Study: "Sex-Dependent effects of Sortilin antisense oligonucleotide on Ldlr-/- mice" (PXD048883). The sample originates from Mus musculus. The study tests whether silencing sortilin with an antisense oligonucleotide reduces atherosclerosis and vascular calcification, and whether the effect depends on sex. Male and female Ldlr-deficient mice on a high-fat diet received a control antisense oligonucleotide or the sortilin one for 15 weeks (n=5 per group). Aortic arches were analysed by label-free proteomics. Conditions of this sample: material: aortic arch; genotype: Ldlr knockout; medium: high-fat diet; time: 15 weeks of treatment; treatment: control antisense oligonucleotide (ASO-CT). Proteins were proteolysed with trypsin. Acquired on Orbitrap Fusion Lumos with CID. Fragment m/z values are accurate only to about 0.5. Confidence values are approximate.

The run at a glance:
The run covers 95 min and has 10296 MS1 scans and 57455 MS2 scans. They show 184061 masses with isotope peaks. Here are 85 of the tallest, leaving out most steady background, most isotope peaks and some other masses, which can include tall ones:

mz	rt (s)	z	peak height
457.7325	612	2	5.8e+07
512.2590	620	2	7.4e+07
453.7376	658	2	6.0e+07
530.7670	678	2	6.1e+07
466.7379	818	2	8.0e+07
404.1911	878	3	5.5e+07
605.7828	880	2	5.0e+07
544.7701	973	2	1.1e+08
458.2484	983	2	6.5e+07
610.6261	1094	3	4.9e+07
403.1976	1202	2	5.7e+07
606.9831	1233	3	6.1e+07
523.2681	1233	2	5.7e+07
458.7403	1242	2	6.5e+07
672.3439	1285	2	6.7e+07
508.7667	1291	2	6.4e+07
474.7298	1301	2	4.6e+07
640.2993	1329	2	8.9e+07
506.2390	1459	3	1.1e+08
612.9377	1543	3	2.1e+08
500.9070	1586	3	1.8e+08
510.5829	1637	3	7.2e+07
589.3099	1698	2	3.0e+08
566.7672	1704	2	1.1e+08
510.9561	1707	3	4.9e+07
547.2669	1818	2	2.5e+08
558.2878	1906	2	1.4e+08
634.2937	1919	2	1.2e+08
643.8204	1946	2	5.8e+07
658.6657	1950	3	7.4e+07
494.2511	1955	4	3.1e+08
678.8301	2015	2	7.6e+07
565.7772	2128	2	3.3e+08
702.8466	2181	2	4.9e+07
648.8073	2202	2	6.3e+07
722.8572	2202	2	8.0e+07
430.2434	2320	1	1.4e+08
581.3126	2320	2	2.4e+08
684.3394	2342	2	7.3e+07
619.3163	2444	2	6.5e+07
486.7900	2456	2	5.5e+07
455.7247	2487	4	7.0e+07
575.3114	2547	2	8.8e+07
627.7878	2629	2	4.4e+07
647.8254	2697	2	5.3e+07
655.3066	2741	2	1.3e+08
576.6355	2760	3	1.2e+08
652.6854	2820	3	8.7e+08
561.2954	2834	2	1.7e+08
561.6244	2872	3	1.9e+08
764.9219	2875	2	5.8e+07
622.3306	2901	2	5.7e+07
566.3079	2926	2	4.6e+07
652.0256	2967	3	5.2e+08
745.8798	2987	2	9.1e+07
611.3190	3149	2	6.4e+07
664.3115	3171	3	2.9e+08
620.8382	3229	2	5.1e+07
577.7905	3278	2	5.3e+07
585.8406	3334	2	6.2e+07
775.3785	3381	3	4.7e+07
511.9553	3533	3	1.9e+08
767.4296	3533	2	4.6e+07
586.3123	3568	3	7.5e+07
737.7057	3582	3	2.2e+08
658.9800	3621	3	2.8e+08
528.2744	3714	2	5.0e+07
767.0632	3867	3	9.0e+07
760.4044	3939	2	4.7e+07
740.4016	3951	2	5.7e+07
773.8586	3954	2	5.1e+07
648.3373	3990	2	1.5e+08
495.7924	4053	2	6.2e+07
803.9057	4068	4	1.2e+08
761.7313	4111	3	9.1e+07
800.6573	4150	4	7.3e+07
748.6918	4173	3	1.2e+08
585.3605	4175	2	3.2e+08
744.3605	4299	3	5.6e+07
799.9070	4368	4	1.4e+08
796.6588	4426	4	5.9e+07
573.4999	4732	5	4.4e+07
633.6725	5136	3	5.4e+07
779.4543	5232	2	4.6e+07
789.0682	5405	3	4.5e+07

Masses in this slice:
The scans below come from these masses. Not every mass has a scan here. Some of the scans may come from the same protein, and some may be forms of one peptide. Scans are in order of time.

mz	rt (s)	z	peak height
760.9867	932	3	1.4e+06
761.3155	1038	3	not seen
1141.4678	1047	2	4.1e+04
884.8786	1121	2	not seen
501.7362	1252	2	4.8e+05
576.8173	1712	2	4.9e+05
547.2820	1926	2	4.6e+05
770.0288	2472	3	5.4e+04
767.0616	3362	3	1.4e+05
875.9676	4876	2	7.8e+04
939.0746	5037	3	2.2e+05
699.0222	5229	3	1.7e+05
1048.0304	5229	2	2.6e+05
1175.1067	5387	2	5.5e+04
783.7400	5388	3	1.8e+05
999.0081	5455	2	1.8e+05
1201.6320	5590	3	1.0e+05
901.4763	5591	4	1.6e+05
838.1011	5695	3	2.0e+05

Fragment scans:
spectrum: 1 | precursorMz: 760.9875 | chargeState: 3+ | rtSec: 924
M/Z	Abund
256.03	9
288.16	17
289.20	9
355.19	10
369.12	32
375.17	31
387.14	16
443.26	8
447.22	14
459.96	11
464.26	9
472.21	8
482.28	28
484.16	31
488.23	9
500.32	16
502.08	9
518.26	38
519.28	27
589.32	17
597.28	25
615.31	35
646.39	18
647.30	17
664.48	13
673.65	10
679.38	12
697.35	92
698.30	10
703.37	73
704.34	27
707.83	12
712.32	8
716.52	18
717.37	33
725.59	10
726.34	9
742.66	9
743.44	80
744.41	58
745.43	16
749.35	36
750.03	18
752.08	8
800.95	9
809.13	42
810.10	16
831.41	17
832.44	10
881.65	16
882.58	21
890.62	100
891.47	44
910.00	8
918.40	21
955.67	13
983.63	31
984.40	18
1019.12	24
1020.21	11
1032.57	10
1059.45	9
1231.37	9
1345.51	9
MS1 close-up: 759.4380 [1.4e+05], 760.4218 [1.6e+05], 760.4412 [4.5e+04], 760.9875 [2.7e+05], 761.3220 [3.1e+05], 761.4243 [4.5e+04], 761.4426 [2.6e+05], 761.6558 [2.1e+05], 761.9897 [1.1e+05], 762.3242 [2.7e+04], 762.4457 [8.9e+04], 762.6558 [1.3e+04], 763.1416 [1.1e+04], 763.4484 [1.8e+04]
Peaks accounted for:
y5 447.22
y6 518.26
y7 646.39
y8 703.37
y9 831.41
y10 918.40
y10^2+ 459.96
y14^2+ 664.48
y14^3+ 443.26
y16^2+ 809.13
y17^2+ 890.62
y19^2+ 983.63
y20^2+ 1019.12
b5 502.08
b16^2+ 882.58
y6-18 500.32
b4-18 355.19
b5-18 484.16
b11-18 1231.37
a3 288.16
y11 or b20^2+ 1032.57
y8 13C 704.34
y9 13C 832.44
Suggested sequence: EDAGEYEC(+57.02)HASNSQGQASAAAK (prob. 99%)

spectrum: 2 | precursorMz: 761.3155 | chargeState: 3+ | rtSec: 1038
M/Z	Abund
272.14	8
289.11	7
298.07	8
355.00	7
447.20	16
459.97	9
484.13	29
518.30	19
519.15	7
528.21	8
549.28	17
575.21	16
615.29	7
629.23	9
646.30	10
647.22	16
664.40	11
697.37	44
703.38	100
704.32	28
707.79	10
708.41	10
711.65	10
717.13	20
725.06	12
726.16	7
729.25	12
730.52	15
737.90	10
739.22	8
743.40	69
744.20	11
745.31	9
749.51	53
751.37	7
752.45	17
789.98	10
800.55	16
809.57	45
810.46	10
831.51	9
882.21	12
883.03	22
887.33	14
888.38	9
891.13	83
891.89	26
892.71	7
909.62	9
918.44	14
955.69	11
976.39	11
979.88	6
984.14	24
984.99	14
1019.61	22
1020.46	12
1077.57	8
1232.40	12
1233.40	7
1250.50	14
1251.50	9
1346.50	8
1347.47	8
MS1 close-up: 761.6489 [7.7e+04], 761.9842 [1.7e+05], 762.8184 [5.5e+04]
Peaks accounted for:
y3 289.11
y5 447.20
y6 518.30
y7 646.30
y8 703.38
y9 831.51
y10^2+ 459.97
y16^2+ 809.57
y17^2+ 891.13
y18^2+ 955.69
y19^2+ 984.14
y20^2+ 1019.61
b16^2+ 883.03
y3-17 272.14
y7-17 629.23
y16-18^2+ 800.55
b3-18 298.07
b4-18 355.00
b5-18 484.13
b6-18 647.22
b12-18 1346.50
y10 or b17^2+ 918.44
y6 13C 519.15
y8 13C 704.32
Suggested sequence: EDAGEYEC(+57.02)HASN(+0.98)SQGQASAAAK (prob. 50%) / something unlisted (prob. 50%)

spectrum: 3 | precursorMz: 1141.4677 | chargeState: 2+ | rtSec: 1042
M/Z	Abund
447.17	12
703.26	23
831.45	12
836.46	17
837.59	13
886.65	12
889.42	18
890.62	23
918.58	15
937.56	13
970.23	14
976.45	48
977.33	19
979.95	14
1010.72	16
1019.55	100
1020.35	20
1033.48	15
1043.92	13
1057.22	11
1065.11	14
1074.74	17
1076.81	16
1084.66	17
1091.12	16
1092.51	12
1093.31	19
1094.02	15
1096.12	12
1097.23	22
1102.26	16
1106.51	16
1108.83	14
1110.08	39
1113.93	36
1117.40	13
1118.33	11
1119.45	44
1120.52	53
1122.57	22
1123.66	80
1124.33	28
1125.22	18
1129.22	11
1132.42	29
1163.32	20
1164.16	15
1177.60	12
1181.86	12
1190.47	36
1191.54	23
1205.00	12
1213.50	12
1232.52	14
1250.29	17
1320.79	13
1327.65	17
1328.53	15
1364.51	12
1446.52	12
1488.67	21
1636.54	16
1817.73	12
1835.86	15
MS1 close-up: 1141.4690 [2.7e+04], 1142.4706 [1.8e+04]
Against scan 1, this peptide measures about 0.98 Da heavier. The peaks in common include scan 1's y5, y8, y9, y10 and y20^2+.
Peaks accounted for:
y5 447.17
y8 703.26
y9 831.45
y10 918.58
y11 1033.48
y12 1120.52
y15 1488.67
y20^2+ 1019.55
b9 1091.12
b12 1364.51
b15 1636.54
b17 1835.86
b17-18 1817.73
parent-18^2+ 1132.42
Suggested sequence: EDAGEYEC(+57.02)HASN(+0.98)SQGQASAAAK (prob. 65%) / something unlisted (prob. 35%)

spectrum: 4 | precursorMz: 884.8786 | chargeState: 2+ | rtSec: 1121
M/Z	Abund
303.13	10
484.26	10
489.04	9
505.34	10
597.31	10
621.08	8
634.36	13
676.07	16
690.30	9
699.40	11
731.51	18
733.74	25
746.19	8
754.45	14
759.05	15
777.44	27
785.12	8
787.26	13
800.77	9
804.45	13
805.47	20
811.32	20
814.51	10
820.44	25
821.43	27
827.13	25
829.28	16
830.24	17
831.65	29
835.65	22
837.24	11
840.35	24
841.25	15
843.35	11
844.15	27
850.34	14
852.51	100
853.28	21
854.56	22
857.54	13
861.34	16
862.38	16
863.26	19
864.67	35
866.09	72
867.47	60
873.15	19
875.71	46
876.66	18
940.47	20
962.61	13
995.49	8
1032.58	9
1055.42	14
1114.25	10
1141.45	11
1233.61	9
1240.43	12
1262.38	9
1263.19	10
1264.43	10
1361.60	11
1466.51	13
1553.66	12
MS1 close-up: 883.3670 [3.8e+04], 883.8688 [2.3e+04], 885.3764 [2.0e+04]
Peaks accounted for:
y7 754.45
y9 940.47
y10 1055.42
y12 1240.43
y14 1466.51
y14^2+ 733.74
y15 1553.66
y15^2+ 777.44
b3 303.13
b8 829.28
y8 or b8-18 811.32
parent-18^2+ 875.71
Suggested sequence: QSSPEGQDEGGFM(+15.99)AQGK (prob. 99%)

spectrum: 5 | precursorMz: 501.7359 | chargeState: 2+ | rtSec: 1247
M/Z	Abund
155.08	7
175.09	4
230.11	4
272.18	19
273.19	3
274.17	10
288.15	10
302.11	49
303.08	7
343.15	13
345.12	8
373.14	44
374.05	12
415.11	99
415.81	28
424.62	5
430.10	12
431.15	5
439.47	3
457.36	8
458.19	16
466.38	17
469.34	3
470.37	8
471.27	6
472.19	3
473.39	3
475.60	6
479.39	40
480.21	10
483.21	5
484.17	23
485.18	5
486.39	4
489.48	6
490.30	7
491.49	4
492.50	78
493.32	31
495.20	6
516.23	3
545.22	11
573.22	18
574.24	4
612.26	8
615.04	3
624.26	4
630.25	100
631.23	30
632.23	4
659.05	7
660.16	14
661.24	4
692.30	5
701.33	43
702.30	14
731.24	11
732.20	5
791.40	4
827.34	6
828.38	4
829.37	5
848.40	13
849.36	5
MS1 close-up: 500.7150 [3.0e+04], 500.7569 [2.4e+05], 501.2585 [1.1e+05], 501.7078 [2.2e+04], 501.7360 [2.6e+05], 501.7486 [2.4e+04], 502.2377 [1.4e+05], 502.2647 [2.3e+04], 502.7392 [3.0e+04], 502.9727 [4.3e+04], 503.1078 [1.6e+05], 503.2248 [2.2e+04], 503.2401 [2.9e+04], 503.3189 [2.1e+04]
Peaks accounted for:
y1 175.09
y2 272.18
y3 343.15
y4 458.19
y5 573.22
y6 630.25
y7 701.33
y8 848.40
y8^2+ 424.62
b2 155.08
b3 302.11
b4 373.14
b5 430.10
b6 545.22
b7 660.16
b8 731.24
y6-18 612.26
y8-18^2+ 415.81
a3 274.17
a4 345.12
parent-18^2+ 492.50
b4 13C 374.05
y5 13C 574.24
y6 13C 631.23
b7 13C 661.24
y7 13C 702.30
b8 13C 732.20
y8 13C 849.36
Suggested sequence: PGFAGDDAPR (prob. 90%) / DWNESPVR (prob. 5%)
The evidence is split between these peptides.

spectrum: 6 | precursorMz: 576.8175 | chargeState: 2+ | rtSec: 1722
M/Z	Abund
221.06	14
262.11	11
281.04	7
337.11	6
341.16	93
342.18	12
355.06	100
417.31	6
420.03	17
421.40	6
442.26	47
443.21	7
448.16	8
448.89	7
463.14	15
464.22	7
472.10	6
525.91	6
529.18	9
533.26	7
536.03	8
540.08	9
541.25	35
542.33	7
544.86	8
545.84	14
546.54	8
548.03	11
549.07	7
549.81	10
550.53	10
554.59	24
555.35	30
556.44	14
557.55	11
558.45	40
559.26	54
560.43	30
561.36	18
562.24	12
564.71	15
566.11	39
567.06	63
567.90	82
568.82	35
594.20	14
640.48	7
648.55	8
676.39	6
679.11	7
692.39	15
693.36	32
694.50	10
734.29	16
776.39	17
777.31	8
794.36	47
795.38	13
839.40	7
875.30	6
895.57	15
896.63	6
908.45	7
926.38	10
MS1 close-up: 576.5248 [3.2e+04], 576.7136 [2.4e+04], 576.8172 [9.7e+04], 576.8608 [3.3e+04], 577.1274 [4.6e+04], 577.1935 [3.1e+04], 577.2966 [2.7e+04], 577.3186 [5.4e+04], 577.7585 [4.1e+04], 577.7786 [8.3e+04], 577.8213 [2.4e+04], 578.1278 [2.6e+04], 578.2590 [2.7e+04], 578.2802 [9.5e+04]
Peaks accounted for:
y3 341.16
y4 442.26
y5 541.25
y8^2+ 420.03
y9 895.57
y9^2+ 448.16
b6-18 594.20
b7-18 693.36
b8-18 794.36
parent-18^2+ 567.90
y4 13C 443.21
y5 13C 542.33
b7-18 13C 694.50
y9 13C 896.63
Suggested sequence: EQGPSIVTPPK (prob. 99%)

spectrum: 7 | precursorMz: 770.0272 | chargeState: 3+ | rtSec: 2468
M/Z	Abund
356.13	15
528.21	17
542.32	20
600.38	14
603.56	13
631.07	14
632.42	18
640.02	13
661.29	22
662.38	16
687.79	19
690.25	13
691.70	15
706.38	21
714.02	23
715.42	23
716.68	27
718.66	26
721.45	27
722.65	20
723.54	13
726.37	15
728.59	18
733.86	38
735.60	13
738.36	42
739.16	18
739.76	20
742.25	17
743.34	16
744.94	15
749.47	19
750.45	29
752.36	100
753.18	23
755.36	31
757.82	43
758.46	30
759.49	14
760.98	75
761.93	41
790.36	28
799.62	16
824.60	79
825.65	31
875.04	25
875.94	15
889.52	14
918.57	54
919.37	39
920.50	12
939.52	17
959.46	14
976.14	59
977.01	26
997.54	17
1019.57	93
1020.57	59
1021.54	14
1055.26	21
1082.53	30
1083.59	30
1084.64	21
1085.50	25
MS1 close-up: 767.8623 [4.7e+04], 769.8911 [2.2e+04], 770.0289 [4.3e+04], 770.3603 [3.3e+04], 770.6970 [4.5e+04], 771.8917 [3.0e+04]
Peaks accounted for:
y14^2+ 718.66
y16^2+ 824.60
y18^2+ 918.57
y19^2+ 976.14
y20^2+ 1019.57
y21^2+ 1055.26
b8 661.29
b9 758.46
b17^2+ 757.82
b7-18 542.32
b9 13C 759.49
Suggested sequence: AGAASDSTPDAGIGDNLHDGPEIK (prob. 90%)

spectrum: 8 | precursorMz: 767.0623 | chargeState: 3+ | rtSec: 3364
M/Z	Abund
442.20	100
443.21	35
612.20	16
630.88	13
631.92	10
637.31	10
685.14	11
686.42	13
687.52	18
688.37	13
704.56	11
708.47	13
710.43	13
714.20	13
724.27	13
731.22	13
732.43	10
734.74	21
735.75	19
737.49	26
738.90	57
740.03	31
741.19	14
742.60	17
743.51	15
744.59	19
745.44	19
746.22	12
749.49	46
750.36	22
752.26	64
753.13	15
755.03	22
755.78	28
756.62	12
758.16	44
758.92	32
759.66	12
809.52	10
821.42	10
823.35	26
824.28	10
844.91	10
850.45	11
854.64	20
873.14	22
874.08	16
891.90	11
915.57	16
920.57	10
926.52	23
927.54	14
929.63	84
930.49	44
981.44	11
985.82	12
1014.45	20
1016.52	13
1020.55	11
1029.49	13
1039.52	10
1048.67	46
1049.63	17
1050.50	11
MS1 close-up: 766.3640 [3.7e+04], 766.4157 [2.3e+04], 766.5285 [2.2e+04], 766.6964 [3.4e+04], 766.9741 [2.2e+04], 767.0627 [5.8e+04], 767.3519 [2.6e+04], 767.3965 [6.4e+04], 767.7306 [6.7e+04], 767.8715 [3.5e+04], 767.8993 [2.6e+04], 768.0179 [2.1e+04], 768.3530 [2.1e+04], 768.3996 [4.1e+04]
Peaks accounted for:
y4 442.20
y6 612.20
y9 926.52
y10 1039.52
y15^2+ 738.90
b9 823.35
b14^2+ 630.88
b15^2+ 687.52
b20^2+ 929.63
y14^2+ or b8 710.43
y20^2+ or b21^2+ 985.82
b22^2+ or y21^2+ 1014.45
b9 13C 824.28
y9 13C 927.54
Suggested sequence: GSQGP(+15.99)P(+15.99)GPIGPP(+15.99)GLIGEQGIP(+15.99)GPR (prob. 15%) / GSQGPP(+15.99)GP(+15.99)IGPP(+15.99)GLIGEQGIP(+15.99)GPR (prob. 15%) / something unlisted (prob. 70%)
The fragments leave the site open.

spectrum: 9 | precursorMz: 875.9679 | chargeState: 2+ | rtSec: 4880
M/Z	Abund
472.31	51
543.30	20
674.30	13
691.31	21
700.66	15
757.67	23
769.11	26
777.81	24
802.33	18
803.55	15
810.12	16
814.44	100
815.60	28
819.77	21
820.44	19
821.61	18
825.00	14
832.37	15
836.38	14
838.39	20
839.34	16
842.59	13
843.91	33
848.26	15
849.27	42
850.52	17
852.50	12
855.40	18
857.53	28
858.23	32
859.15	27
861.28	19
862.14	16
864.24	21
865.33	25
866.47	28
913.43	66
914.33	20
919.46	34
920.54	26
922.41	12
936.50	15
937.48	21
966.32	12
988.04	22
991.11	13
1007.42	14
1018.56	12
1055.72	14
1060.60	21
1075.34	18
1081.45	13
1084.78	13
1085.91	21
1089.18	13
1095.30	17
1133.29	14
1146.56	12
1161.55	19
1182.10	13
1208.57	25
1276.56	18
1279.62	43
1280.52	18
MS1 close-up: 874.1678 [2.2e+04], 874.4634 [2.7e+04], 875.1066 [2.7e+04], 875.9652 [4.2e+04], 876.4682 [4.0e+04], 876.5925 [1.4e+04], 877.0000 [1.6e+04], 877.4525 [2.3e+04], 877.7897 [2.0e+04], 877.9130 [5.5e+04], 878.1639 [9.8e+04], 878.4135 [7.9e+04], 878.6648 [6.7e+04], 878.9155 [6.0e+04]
Peaks accounted for:
y4 472.31
y5 543.30
y8 814.44
y9 913.43
y10 1060.60
y11 1161.55
y12 1276.56
y14^2+ 769.11
b6 691.31
b7 838.39
b8 937.48
b11 1208.57
b12 1279.62
b7-18 820.44
b8-18 919.46
y8 13C 815.60
y9 13C 914.33
b12 13C 1280.52
Suggested sequence: TILFDTFVN(+0.98)GVAPVEK (prob. 85%) / something unlisted (prob. 15%)

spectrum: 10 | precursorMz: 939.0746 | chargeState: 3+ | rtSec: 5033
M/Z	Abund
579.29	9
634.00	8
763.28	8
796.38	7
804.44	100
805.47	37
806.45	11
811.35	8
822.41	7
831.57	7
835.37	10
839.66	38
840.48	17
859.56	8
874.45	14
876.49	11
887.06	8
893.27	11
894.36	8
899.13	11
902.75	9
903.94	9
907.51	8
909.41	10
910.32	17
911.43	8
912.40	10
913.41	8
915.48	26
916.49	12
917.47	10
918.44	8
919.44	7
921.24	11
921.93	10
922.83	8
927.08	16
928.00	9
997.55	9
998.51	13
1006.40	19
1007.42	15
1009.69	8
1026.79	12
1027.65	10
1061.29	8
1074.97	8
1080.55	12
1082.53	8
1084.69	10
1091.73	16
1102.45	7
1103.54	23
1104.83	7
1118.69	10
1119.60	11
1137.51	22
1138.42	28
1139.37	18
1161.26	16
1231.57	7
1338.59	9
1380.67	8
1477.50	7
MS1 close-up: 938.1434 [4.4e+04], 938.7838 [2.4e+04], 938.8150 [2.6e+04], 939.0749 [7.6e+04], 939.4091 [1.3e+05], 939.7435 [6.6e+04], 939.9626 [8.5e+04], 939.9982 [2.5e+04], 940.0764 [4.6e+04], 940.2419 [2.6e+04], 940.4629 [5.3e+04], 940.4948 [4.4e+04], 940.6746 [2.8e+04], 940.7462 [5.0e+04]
Peaks accounted for:
y5 579.29
y8 804.44
y10 1080.55
y11 1137.51
y13 1338.59
y16^2+ 839.66
y21^2+ 1091.73
b6 763.28
b7 910.32
b10 1138.42
b13 1477.50
b14^2+ 796.38
y9-18 915.48
y21-18^2+ 1082.53
b7-17 893.27
b16-18^2+ 859.56
b18-18^2+ 997.55
b9-18 or b18^2+ 1006.40
y8 13C 805.47
b7-17 13C 894.36
b7 13C 911.43
b10 13C 1139.37
Suggested sequence: NMN(+0.98)C(+57.02)IEM(+15.99)GGNPLENSGFEPGAFDGLK (prob. 55%) / N(+0.98)MNC(+57.02)IEM(+15.99)GGNPLENSGFEPGAFDGLK (prob. 30%) / something unlisted (prob. 15%)
The fragments leave the site open.

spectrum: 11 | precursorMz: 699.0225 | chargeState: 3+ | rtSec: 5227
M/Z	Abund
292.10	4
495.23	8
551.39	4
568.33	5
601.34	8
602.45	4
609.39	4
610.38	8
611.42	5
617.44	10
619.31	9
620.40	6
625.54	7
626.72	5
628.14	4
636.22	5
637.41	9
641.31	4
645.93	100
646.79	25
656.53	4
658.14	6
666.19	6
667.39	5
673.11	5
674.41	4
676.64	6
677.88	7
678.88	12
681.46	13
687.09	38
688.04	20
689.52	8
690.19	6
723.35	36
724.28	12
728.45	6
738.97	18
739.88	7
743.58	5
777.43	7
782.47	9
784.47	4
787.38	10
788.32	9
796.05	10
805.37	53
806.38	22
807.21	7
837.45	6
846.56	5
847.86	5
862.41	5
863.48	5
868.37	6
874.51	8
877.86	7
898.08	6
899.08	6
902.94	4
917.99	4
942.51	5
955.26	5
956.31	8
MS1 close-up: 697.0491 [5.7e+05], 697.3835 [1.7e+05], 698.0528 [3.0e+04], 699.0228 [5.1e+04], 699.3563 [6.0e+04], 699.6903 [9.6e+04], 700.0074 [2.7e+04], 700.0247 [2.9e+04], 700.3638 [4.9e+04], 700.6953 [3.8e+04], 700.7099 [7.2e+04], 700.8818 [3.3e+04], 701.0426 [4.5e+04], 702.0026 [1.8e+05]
Peaks accounted for:
y4 495.23
y6 723.35
y11^2+ 617.44
y12^2+ 645.93
y13^2+ 738.97
b2 292.10
b5 619.31
b6 805.37
b7 862.41
b12^2+ 687.09
b5-18 601.34
b6-18 787.38
b5-18 13C 602.45
y6 13C 724.28
b6 13C 806.38
Suggested sequence: YQITLWGPEGNILDYANK (prob. 90%)

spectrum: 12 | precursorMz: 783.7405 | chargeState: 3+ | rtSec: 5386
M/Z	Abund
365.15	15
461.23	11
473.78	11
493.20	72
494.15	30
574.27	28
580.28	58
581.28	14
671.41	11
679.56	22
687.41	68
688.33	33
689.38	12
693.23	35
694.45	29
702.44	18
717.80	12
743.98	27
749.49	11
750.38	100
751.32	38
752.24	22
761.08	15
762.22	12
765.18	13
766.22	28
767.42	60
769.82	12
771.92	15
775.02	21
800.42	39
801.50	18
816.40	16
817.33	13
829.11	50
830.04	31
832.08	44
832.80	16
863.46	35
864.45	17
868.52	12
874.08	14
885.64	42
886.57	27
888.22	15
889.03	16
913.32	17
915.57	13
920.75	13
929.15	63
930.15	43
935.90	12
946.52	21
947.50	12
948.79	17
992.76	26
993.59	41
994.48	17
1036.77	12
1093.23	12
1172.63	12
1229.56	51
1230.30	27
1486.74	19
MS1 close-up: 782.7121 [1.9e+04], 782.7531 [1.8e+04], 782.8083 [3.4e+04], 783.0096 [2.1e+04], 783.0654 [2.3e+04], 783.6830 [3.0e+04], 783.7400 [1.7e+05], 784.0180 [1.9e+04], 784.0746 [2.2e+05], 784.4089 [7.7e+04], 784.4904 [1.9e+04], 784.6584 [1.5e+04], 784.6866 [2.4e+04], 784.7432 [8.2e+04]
Peaks accounted for:
y3 365.15
y5 493.20
y6 580.28
y7 693.23
y8 750.38
y9 863.46
y15^2+ 767.42
y16^2+ 832.08
b4 461.23
b5 574.27
b6 687.41
b7 816.40
b10 1172.63
b12^2+ 679.56
b13 1486.74
b13^2+ 743.98
b14^2+ 800.42
b15^2+ 829.11
b16^2+ 885.64
b17^2+ 929.15
b20^2+ 1036.77
y5 13C 494.15
y6 13C 581.28
b6 13C 688.33
y8 13C 751.32
y9 13C 864.45
Suggested sequence: YSPLLLENELNAELGLSGASMK (prob. 99%)

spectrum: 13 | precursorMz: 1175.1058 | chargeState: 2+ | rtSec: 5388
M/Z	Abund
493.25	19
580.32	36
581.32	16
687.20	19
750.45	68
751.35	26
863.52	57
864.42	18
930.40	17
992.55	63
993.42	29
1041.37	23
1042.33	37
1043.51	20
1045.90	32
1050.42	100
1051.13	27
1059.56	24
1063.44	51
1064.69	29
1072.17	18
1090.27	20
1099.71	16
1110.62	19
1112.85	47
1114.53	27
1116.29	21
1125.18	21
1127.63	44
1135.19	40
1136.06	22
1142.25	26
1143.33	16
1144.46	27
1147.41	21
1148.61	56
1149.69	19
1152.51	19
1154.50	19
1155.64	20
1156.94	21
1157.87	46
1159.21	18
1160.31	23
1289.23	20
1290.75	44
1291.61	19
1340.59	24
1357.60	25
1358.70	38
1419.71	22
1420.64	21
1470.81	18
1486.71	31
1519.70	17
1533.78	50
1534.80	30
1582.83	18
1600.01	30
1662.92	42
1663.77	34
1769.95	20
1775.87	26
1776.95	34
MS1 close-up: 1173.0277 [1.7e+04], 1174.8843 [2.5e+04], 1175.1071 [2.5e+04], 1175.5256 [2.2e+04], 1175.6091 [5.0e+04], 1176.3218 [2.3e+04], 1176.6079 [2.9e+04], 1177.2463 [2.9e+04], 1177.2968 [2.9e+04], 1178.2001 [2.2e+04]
Same neutral mass as scan 12, in a different charge state and at about the same time. Shared peaks include scan 12's b13, y5, y6, y8 and y9.
Peaks accounted for:
y5 493.25
y6 580.32
y8 750.45
y9 863.52
y10 992.55
y11 1063.44
y13 1290.75
y14 1419.71
y15 1533.78
y16 1662.92
y17 1775.87
y20^2+ 1050.42
b8 930.40
b9 1059.56
b12 1357.60
b13 1486.71
b14 1600.01
b16 1769.95
b10-17 1155.64
b14-17 1582.83
y6 13C 581.32
y8 13C 751.35
y9 13C 864.42
y10 13C 993.42
y13 13C 1291.61
y14 13C 1420.64
y15 13C 1534.80
y16 13C 1663.77
y17 13C 1776.95
Suggested sequence: YSPLLLENELNAELGLSGASMK (prob. 99%)

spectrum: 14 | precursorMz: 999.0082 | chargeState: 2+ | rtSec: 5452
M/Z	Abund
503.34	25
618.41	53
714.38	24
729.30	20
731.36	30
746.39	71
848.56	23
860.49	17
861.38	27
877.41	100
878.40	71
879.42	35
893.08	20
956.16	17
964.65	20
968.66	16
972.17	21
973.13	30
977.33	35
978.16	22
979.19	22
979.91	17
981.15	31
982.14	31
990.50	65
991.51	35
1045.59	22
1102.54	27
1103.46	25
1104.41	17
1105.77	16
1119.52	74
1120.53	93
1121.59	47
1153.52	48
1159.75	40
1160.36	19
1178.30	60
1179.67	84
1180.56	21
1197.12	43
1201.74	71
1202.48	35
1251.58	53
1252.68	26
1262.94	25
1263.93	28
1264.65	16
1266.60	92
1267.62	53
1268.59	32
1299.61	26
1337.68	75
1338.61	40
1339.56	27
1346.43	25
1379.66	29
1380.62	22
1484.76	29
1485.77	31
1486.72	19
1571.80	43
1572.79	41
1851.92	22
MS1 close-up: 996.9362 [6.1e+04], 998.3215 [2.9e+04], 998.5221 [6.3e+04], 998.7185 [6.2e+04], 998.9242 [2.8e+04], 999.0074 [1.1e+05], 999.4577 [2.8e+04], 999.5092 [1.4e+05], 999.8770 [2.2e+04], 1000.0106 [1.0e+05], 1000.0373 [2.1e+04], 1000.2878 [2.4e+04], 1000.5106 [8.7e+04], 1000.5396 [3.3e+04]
Peaks accounted for:
y5 503.34
y6 618.41
y7 746.39
y8 877.41
y9 990.50
y10 1119.52
y11 1266.60
y12 1337.68
y13 1484.76
y14 1571.80
y16^2+ 893.08
b7 731.36
b10 1120.53
b11 1251.58
b12 1379.66
y7-17 729.30
b7-17 714.38
b8-18 860.49
b8-17 861.38
b10-18 or y10-17 1102.54
y9 13C 991.51
b10 13C 1121.59
b11 13C 1252.68
y11 13C 1267.62
y12 13C 1338.61
b12 13C 1380.62
y13 13C 1485.77
y14 13C 1572.79
Suggested sequence: VLNVSFAFELMQDGGLEK (prob. 99%)

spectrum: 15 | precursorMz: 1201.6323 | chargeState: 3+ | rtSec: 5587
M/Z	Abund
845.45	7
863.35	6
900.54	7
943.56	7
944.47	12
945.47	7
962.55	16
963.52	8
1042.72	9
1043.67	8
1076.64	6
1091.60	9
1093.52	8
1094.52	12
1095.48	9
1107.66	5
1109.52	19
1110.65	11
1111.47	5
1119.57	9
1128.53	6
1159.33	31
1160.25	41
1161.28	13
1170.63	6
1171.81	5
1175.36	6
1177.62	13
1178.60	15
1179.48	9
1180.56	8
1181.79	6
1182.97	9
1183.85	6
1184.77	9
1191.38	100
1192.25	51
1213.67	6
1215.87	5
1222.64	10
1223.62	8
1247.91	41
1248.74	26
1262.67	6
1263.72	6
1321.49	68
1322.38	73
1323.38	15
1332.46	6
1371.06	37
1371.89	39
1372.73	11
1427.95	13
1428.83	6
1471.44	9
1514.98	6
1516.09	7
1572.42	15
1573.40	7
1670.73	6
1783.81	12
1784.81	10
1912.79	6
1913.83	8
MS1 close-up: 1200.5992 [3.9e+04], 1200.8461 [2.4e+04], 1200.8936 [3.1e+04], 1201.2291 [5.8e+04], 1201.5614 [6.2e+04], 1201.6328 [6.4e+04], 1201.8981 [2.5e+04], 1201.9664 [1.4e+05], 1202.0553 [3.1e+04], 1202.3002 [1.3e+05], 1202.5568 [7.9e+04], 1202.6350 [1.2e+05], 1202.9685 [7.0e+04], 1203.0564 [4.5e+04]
Peaks accounted for:
y8 900.54
y18^2+ 1042.72
y21^2+ 1191.38
y22^2+ 1247.91
y23^2+ 1321.49
y24^2+ 1371.06
b8 863.35
b9 962.55
b10 1109.52
b11 1222.64
b8-18 845.45
b9-18 944.47
b10-18 or y29-18^3+ 1091.60
b9-18 13C 945.47
b9 13C 963.52
b10 13C 1110.65
b11 13C 1223.62
Suggested sequence: EIAFDSSLVFIPAEFRPAPLQNM(+15.99)LPSLM(+15.99)APLR (prob. 90%)

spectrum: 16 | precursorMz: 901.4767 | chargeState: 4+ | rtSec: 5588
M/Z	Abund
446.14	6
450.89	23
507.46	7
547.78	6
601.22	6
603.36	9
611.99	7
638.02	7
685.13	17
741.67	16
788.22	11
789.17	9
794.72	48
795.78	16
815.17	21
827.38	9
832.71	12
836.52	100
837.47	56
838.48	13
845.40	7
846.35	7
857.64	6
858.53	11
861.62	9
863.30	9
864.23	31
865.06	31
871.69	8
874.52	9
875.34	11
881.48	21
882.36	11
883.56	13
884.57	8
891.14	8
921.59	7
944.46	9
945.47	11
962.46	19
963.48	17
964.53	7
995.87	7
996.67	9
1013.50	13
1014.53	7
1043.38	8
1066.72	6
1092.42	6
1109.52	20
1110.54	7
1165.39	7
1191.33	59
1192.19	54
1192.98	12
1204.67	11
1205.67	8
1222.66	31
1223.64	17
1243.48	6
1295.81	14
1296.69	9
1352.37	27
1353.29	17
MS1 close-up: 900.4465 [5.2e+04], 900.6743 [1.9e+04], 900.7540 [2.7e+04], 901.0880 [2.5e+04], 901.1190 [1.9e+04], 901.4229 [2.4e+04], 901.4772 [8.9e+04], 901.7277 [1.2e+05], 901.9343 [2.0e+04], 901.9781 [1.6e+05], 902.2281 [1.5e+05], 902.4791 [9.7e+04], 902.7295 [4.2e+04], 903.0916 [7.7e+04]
The same neutral mass as scan 15, in a different charge state and at about the same time. Shared peaks include that scan's b8, b9, b10, b11 and y21^2+.
Peaks accounted for:
y5 603.36
y8^2+ 450.89
y9 1013.50
y9^2+ 507.46
y11^2+ 638.02
y16^2+ 891.14
y21^2+ 1191.33
y21^3+ 794.72
b8 863.30
b9 962.46
b10 1109.52
b11 1222.66
b18^2+ 995.87
b21^2+ 1165.39
b23^2+ 1295.81
b24^2+ 1352.37
b8-18 845.40
b9-18 944.46
b11-18 1204.67
y9 13C 1014.53
b10 13C 1110.54
b11-18 13C 1205.67
b11 13C 1223.64
Suggested sequence: EIAFDSSLVFIPAEFRPAPLQNM(+15.99)LPSLM(+15.99)APLR (prob. 90%)

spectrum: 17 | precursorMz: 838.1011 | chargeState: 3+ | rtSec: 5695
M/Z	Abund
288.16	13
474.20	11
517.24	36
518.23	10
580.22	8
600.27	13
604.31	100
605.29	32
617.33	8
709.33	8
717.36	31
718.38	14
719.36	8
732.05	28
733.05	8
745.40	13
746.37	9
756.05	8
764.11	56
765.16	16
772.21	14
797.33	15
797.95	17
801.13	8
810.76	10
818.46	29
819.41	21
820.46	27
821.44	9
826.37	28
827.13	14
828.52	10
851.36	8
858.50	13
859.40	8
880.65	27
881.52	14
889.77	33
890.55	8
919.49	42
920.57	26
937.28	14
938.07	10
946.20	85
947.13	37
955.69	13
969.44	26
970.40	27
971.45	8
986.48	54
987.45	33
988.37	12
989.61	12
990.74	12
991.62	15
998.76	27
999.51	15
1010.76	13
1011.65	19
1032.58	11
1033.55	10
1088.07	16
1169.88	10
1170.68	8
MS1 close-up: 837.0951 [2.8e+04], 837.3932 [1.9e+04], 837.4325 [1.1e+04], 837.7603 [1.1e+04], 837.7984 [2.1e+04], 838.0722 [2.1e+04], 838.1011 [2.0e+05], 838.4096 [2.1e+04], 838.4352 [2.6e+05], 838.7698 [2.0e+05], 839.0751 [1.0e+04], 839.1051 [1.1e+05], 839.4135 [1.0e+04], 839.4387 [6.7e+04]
Peaks accounted for:
y2 288.16
y4 517.24
y5 604.31
y6 717.36
y7 818.46
y8 919.49
y9 1032.58
y13^2+ 764.11
b5 617.33
b6 745.40
b7 858.50
b8 986.48
b13^2+ 797.33
b17^2+ 998.76
b20^2+ 1169.88
b5-17 600.27
b8-17 969.44
b12-18^2+ 732.05
b15-18^2+ 889.77
b16-18^2+ 946.20
y4 13C 518.23
y5 13C 605.29
y6 13C 718.38
b7 13C 859.40
y8 13C 920.57
b8 13C 987.45
Suggested sequence: QNFNLQLQPYSFITTLSNDLR (prob. 99%)

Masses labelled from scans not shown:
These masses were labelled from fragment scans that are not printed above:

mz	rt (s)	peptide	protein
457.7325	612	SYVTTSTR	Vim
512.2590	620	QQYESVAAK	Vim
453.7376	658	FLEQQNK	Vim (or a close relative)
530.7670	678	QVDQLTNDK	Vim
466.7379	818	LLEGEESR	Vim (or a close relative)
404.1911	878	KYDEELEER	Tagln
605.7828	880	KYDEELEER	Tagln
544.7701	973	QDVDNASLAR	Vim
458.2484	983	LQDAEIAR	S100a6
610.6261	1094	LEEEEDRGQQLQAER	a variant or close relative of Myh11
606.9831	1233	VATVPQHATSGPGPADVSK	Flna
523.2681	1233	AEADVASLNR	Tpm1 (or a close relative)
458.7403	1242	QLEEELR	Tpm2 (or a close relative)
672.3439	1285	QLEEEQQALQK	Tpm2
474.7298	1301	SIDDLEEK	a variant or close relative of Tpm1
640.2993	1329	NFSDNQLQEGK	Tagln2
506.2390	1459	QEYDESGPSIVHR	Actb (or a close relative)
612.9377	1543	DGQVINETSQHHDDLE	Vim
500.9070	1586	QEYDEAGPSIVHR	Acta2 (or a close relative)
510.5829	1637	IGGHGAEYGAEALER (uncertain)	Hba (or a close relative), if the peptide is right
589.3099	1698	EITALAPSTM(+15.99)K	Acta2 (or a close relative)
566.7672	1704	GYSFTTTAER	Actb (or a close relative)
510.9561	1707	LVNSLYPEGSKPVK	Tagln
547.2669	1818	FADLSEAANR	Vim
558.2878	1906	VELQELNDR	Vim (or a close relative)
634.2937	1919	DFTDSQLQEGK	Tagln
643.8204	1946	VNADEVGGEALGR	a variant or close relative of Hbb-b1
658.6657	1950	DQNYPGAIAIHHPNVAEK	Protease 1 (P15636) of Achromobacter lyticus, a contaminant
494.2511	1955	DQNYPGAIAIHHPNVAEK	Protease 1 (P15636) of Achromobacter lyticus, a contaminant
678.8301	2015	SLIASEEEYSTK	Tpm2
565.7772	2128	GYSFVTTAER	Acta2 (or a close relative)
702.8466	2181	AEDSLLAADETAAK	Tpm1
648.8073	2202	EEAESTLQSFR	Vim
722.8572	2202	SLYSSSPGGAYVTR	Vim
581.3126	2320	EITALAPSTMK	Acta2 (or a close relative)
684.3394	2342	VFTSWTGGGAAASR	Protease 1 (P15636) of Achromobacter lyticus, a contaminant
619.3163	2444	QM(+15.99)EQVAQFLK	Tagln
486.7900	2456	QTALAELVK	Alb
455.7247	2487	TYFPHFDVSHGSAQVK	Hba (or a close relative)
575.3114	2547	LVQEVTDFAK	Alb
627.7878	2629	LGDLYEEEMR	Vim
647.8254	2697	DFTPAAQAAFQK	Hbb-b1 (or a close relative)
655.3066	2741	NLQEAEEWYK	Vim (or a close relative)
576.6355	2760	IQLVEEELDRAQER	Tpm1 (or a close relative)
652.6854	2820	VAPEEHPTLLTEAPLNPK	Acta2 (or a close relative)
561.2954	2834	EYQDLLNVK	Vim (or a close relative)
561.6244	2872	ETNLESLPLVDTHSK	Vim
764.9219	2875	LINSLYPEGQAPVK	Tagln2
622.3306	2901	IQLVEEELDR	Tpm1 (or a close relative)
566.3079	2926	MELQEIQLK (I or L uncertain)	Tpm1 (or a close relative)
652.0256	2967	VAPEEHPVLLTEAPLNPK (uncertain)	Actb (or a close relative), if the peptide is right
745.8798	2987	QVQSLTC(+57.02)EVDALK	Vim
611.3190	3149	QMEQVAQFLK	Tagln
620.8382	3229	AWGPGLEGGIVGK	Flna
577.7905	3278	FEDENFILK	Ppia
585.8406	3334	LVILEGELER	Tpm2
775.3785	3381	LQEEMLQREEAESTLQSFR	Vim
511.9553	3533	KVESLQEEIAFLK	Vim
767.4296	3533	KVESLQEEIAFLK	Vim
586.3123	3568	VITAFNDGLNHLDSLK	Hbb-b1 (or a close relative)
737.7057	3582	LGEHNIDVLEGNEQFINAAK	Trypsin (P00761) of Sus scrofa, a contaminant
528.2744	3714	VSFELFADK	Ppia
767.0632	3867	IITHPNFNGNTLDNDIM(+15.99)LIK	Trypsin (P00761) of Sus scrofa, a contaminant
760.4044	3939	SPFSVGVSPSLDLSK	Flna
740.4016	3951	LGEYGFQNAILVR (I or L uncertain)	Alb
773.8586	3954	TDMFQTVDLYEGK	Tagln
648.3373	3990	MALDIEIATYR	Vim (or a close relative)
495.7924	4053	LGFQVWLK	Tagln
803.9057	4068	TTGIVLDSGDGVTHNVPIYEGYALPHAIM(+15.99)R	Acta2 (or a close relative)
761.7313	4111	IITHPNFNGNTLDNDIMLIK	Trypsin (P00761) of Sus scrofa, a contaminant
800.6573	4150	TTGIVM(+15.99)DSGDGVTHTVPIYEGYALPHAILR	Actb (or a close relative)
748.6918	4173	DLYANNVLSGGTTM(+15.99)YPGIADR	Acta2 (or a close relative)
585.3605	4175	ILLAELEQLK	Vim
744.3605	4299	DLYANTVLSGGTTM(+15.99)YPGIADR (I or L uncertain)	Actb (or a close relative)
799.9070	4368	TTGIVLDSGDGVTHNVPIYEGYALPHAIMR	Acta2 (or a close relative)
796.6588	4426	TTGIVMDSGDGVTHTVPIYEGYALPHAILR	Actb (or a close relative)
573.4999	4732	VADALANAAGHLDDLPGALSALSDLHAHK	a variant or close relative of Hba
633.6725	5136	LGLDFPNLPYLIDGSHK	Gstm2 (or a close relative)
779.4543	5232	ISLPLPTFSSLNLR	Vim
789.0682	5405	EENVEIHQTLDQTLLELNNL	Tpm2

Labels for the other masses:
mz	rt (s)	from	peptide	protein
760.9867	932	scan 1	EDAGEYEC(+57.02)HASNSQGQASAAAK	Igfbp7
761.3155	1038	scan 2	EDAGEYEC(+57.02)HASN(+0.98)SQGQASAAAK (only a guess)	Igfbp7, if the peptide is right
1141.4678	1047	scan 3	EDAGEYEC(+57.02)HASN(+0.98)SQGQASAAAK (uncertain)	Igfbp7, if the peptide is right
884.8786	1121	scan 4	QSSPEGQDEGGFM(+15.99)AQGK	Pxn
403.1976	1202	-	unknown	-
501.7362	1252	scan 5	PGFAGDDAPR	-
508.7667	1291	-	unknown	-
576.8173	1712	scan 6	EQGPSIVTPPK	Igfbp7
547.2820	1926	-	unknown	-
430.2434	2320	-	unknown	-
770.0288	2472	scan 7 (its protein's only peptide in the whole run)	AGAASDSTPDAGIGDNLHDGPEIK	Ahnak (rests on one peptide)
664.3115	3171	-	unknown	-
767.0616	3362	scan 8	GSQGP(+15.99)P(+15.99)GPIGPP(+15.99)GLIGEQGIP(+15.99)GPR (only a guess)	Col6a3, if the peptide is right
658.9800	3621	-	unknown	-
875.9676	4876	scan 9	TILFDTFVN(+0.98)GVAPVEK	Apob
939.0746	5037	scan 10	NMN(+0.98)C(+57.02)IEM(+15.99)GGNPLENSGFEPGAFDGLK (site uncertain)	Bgn
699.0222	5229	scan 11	YQITLWGPEGNILDYANK	Naglu
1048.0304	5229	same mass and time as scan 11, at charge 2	YQITLWGPEGNILDYANK	Naglu
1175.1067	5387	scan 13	YSPLLLENELNAELGLSGASMK	Apob
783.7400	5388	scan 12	YSPLLLENELNAELGLSGASMK	Apob
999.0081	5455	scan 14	VLNVSFAFELMQDGGLEK	Parva
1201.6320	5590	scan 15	EIAFDSSLVFIPAEFRPAPLQNM(+15.99)LPSLM(+15.99)APLR	Col6a3
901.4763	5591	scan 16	EIAFDSSLVFIPAEFRPAPLQNM(+15.99)LPSLM(+15.99)APLR	Col6a3
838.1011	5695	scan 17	QNFNLQLQPYSFITTLSNDLR	Apob

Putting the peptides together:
- Scans 1 and 6: 2 peptides of Insulin-like growth factor-binding protein 7 (Igfbp7, Q61581). These scans cover residues 156-166 and 240-261 of its 281 residues. Scans 2 and 3 may belong here too.
- Scans 9, 12, 13 and 17: 3 peptides of Apolipoprotein B-100 (Apob, E9Q414). These scans cover residues 542-557, 1662-1683 and 1782-1802 of its 4505 residues.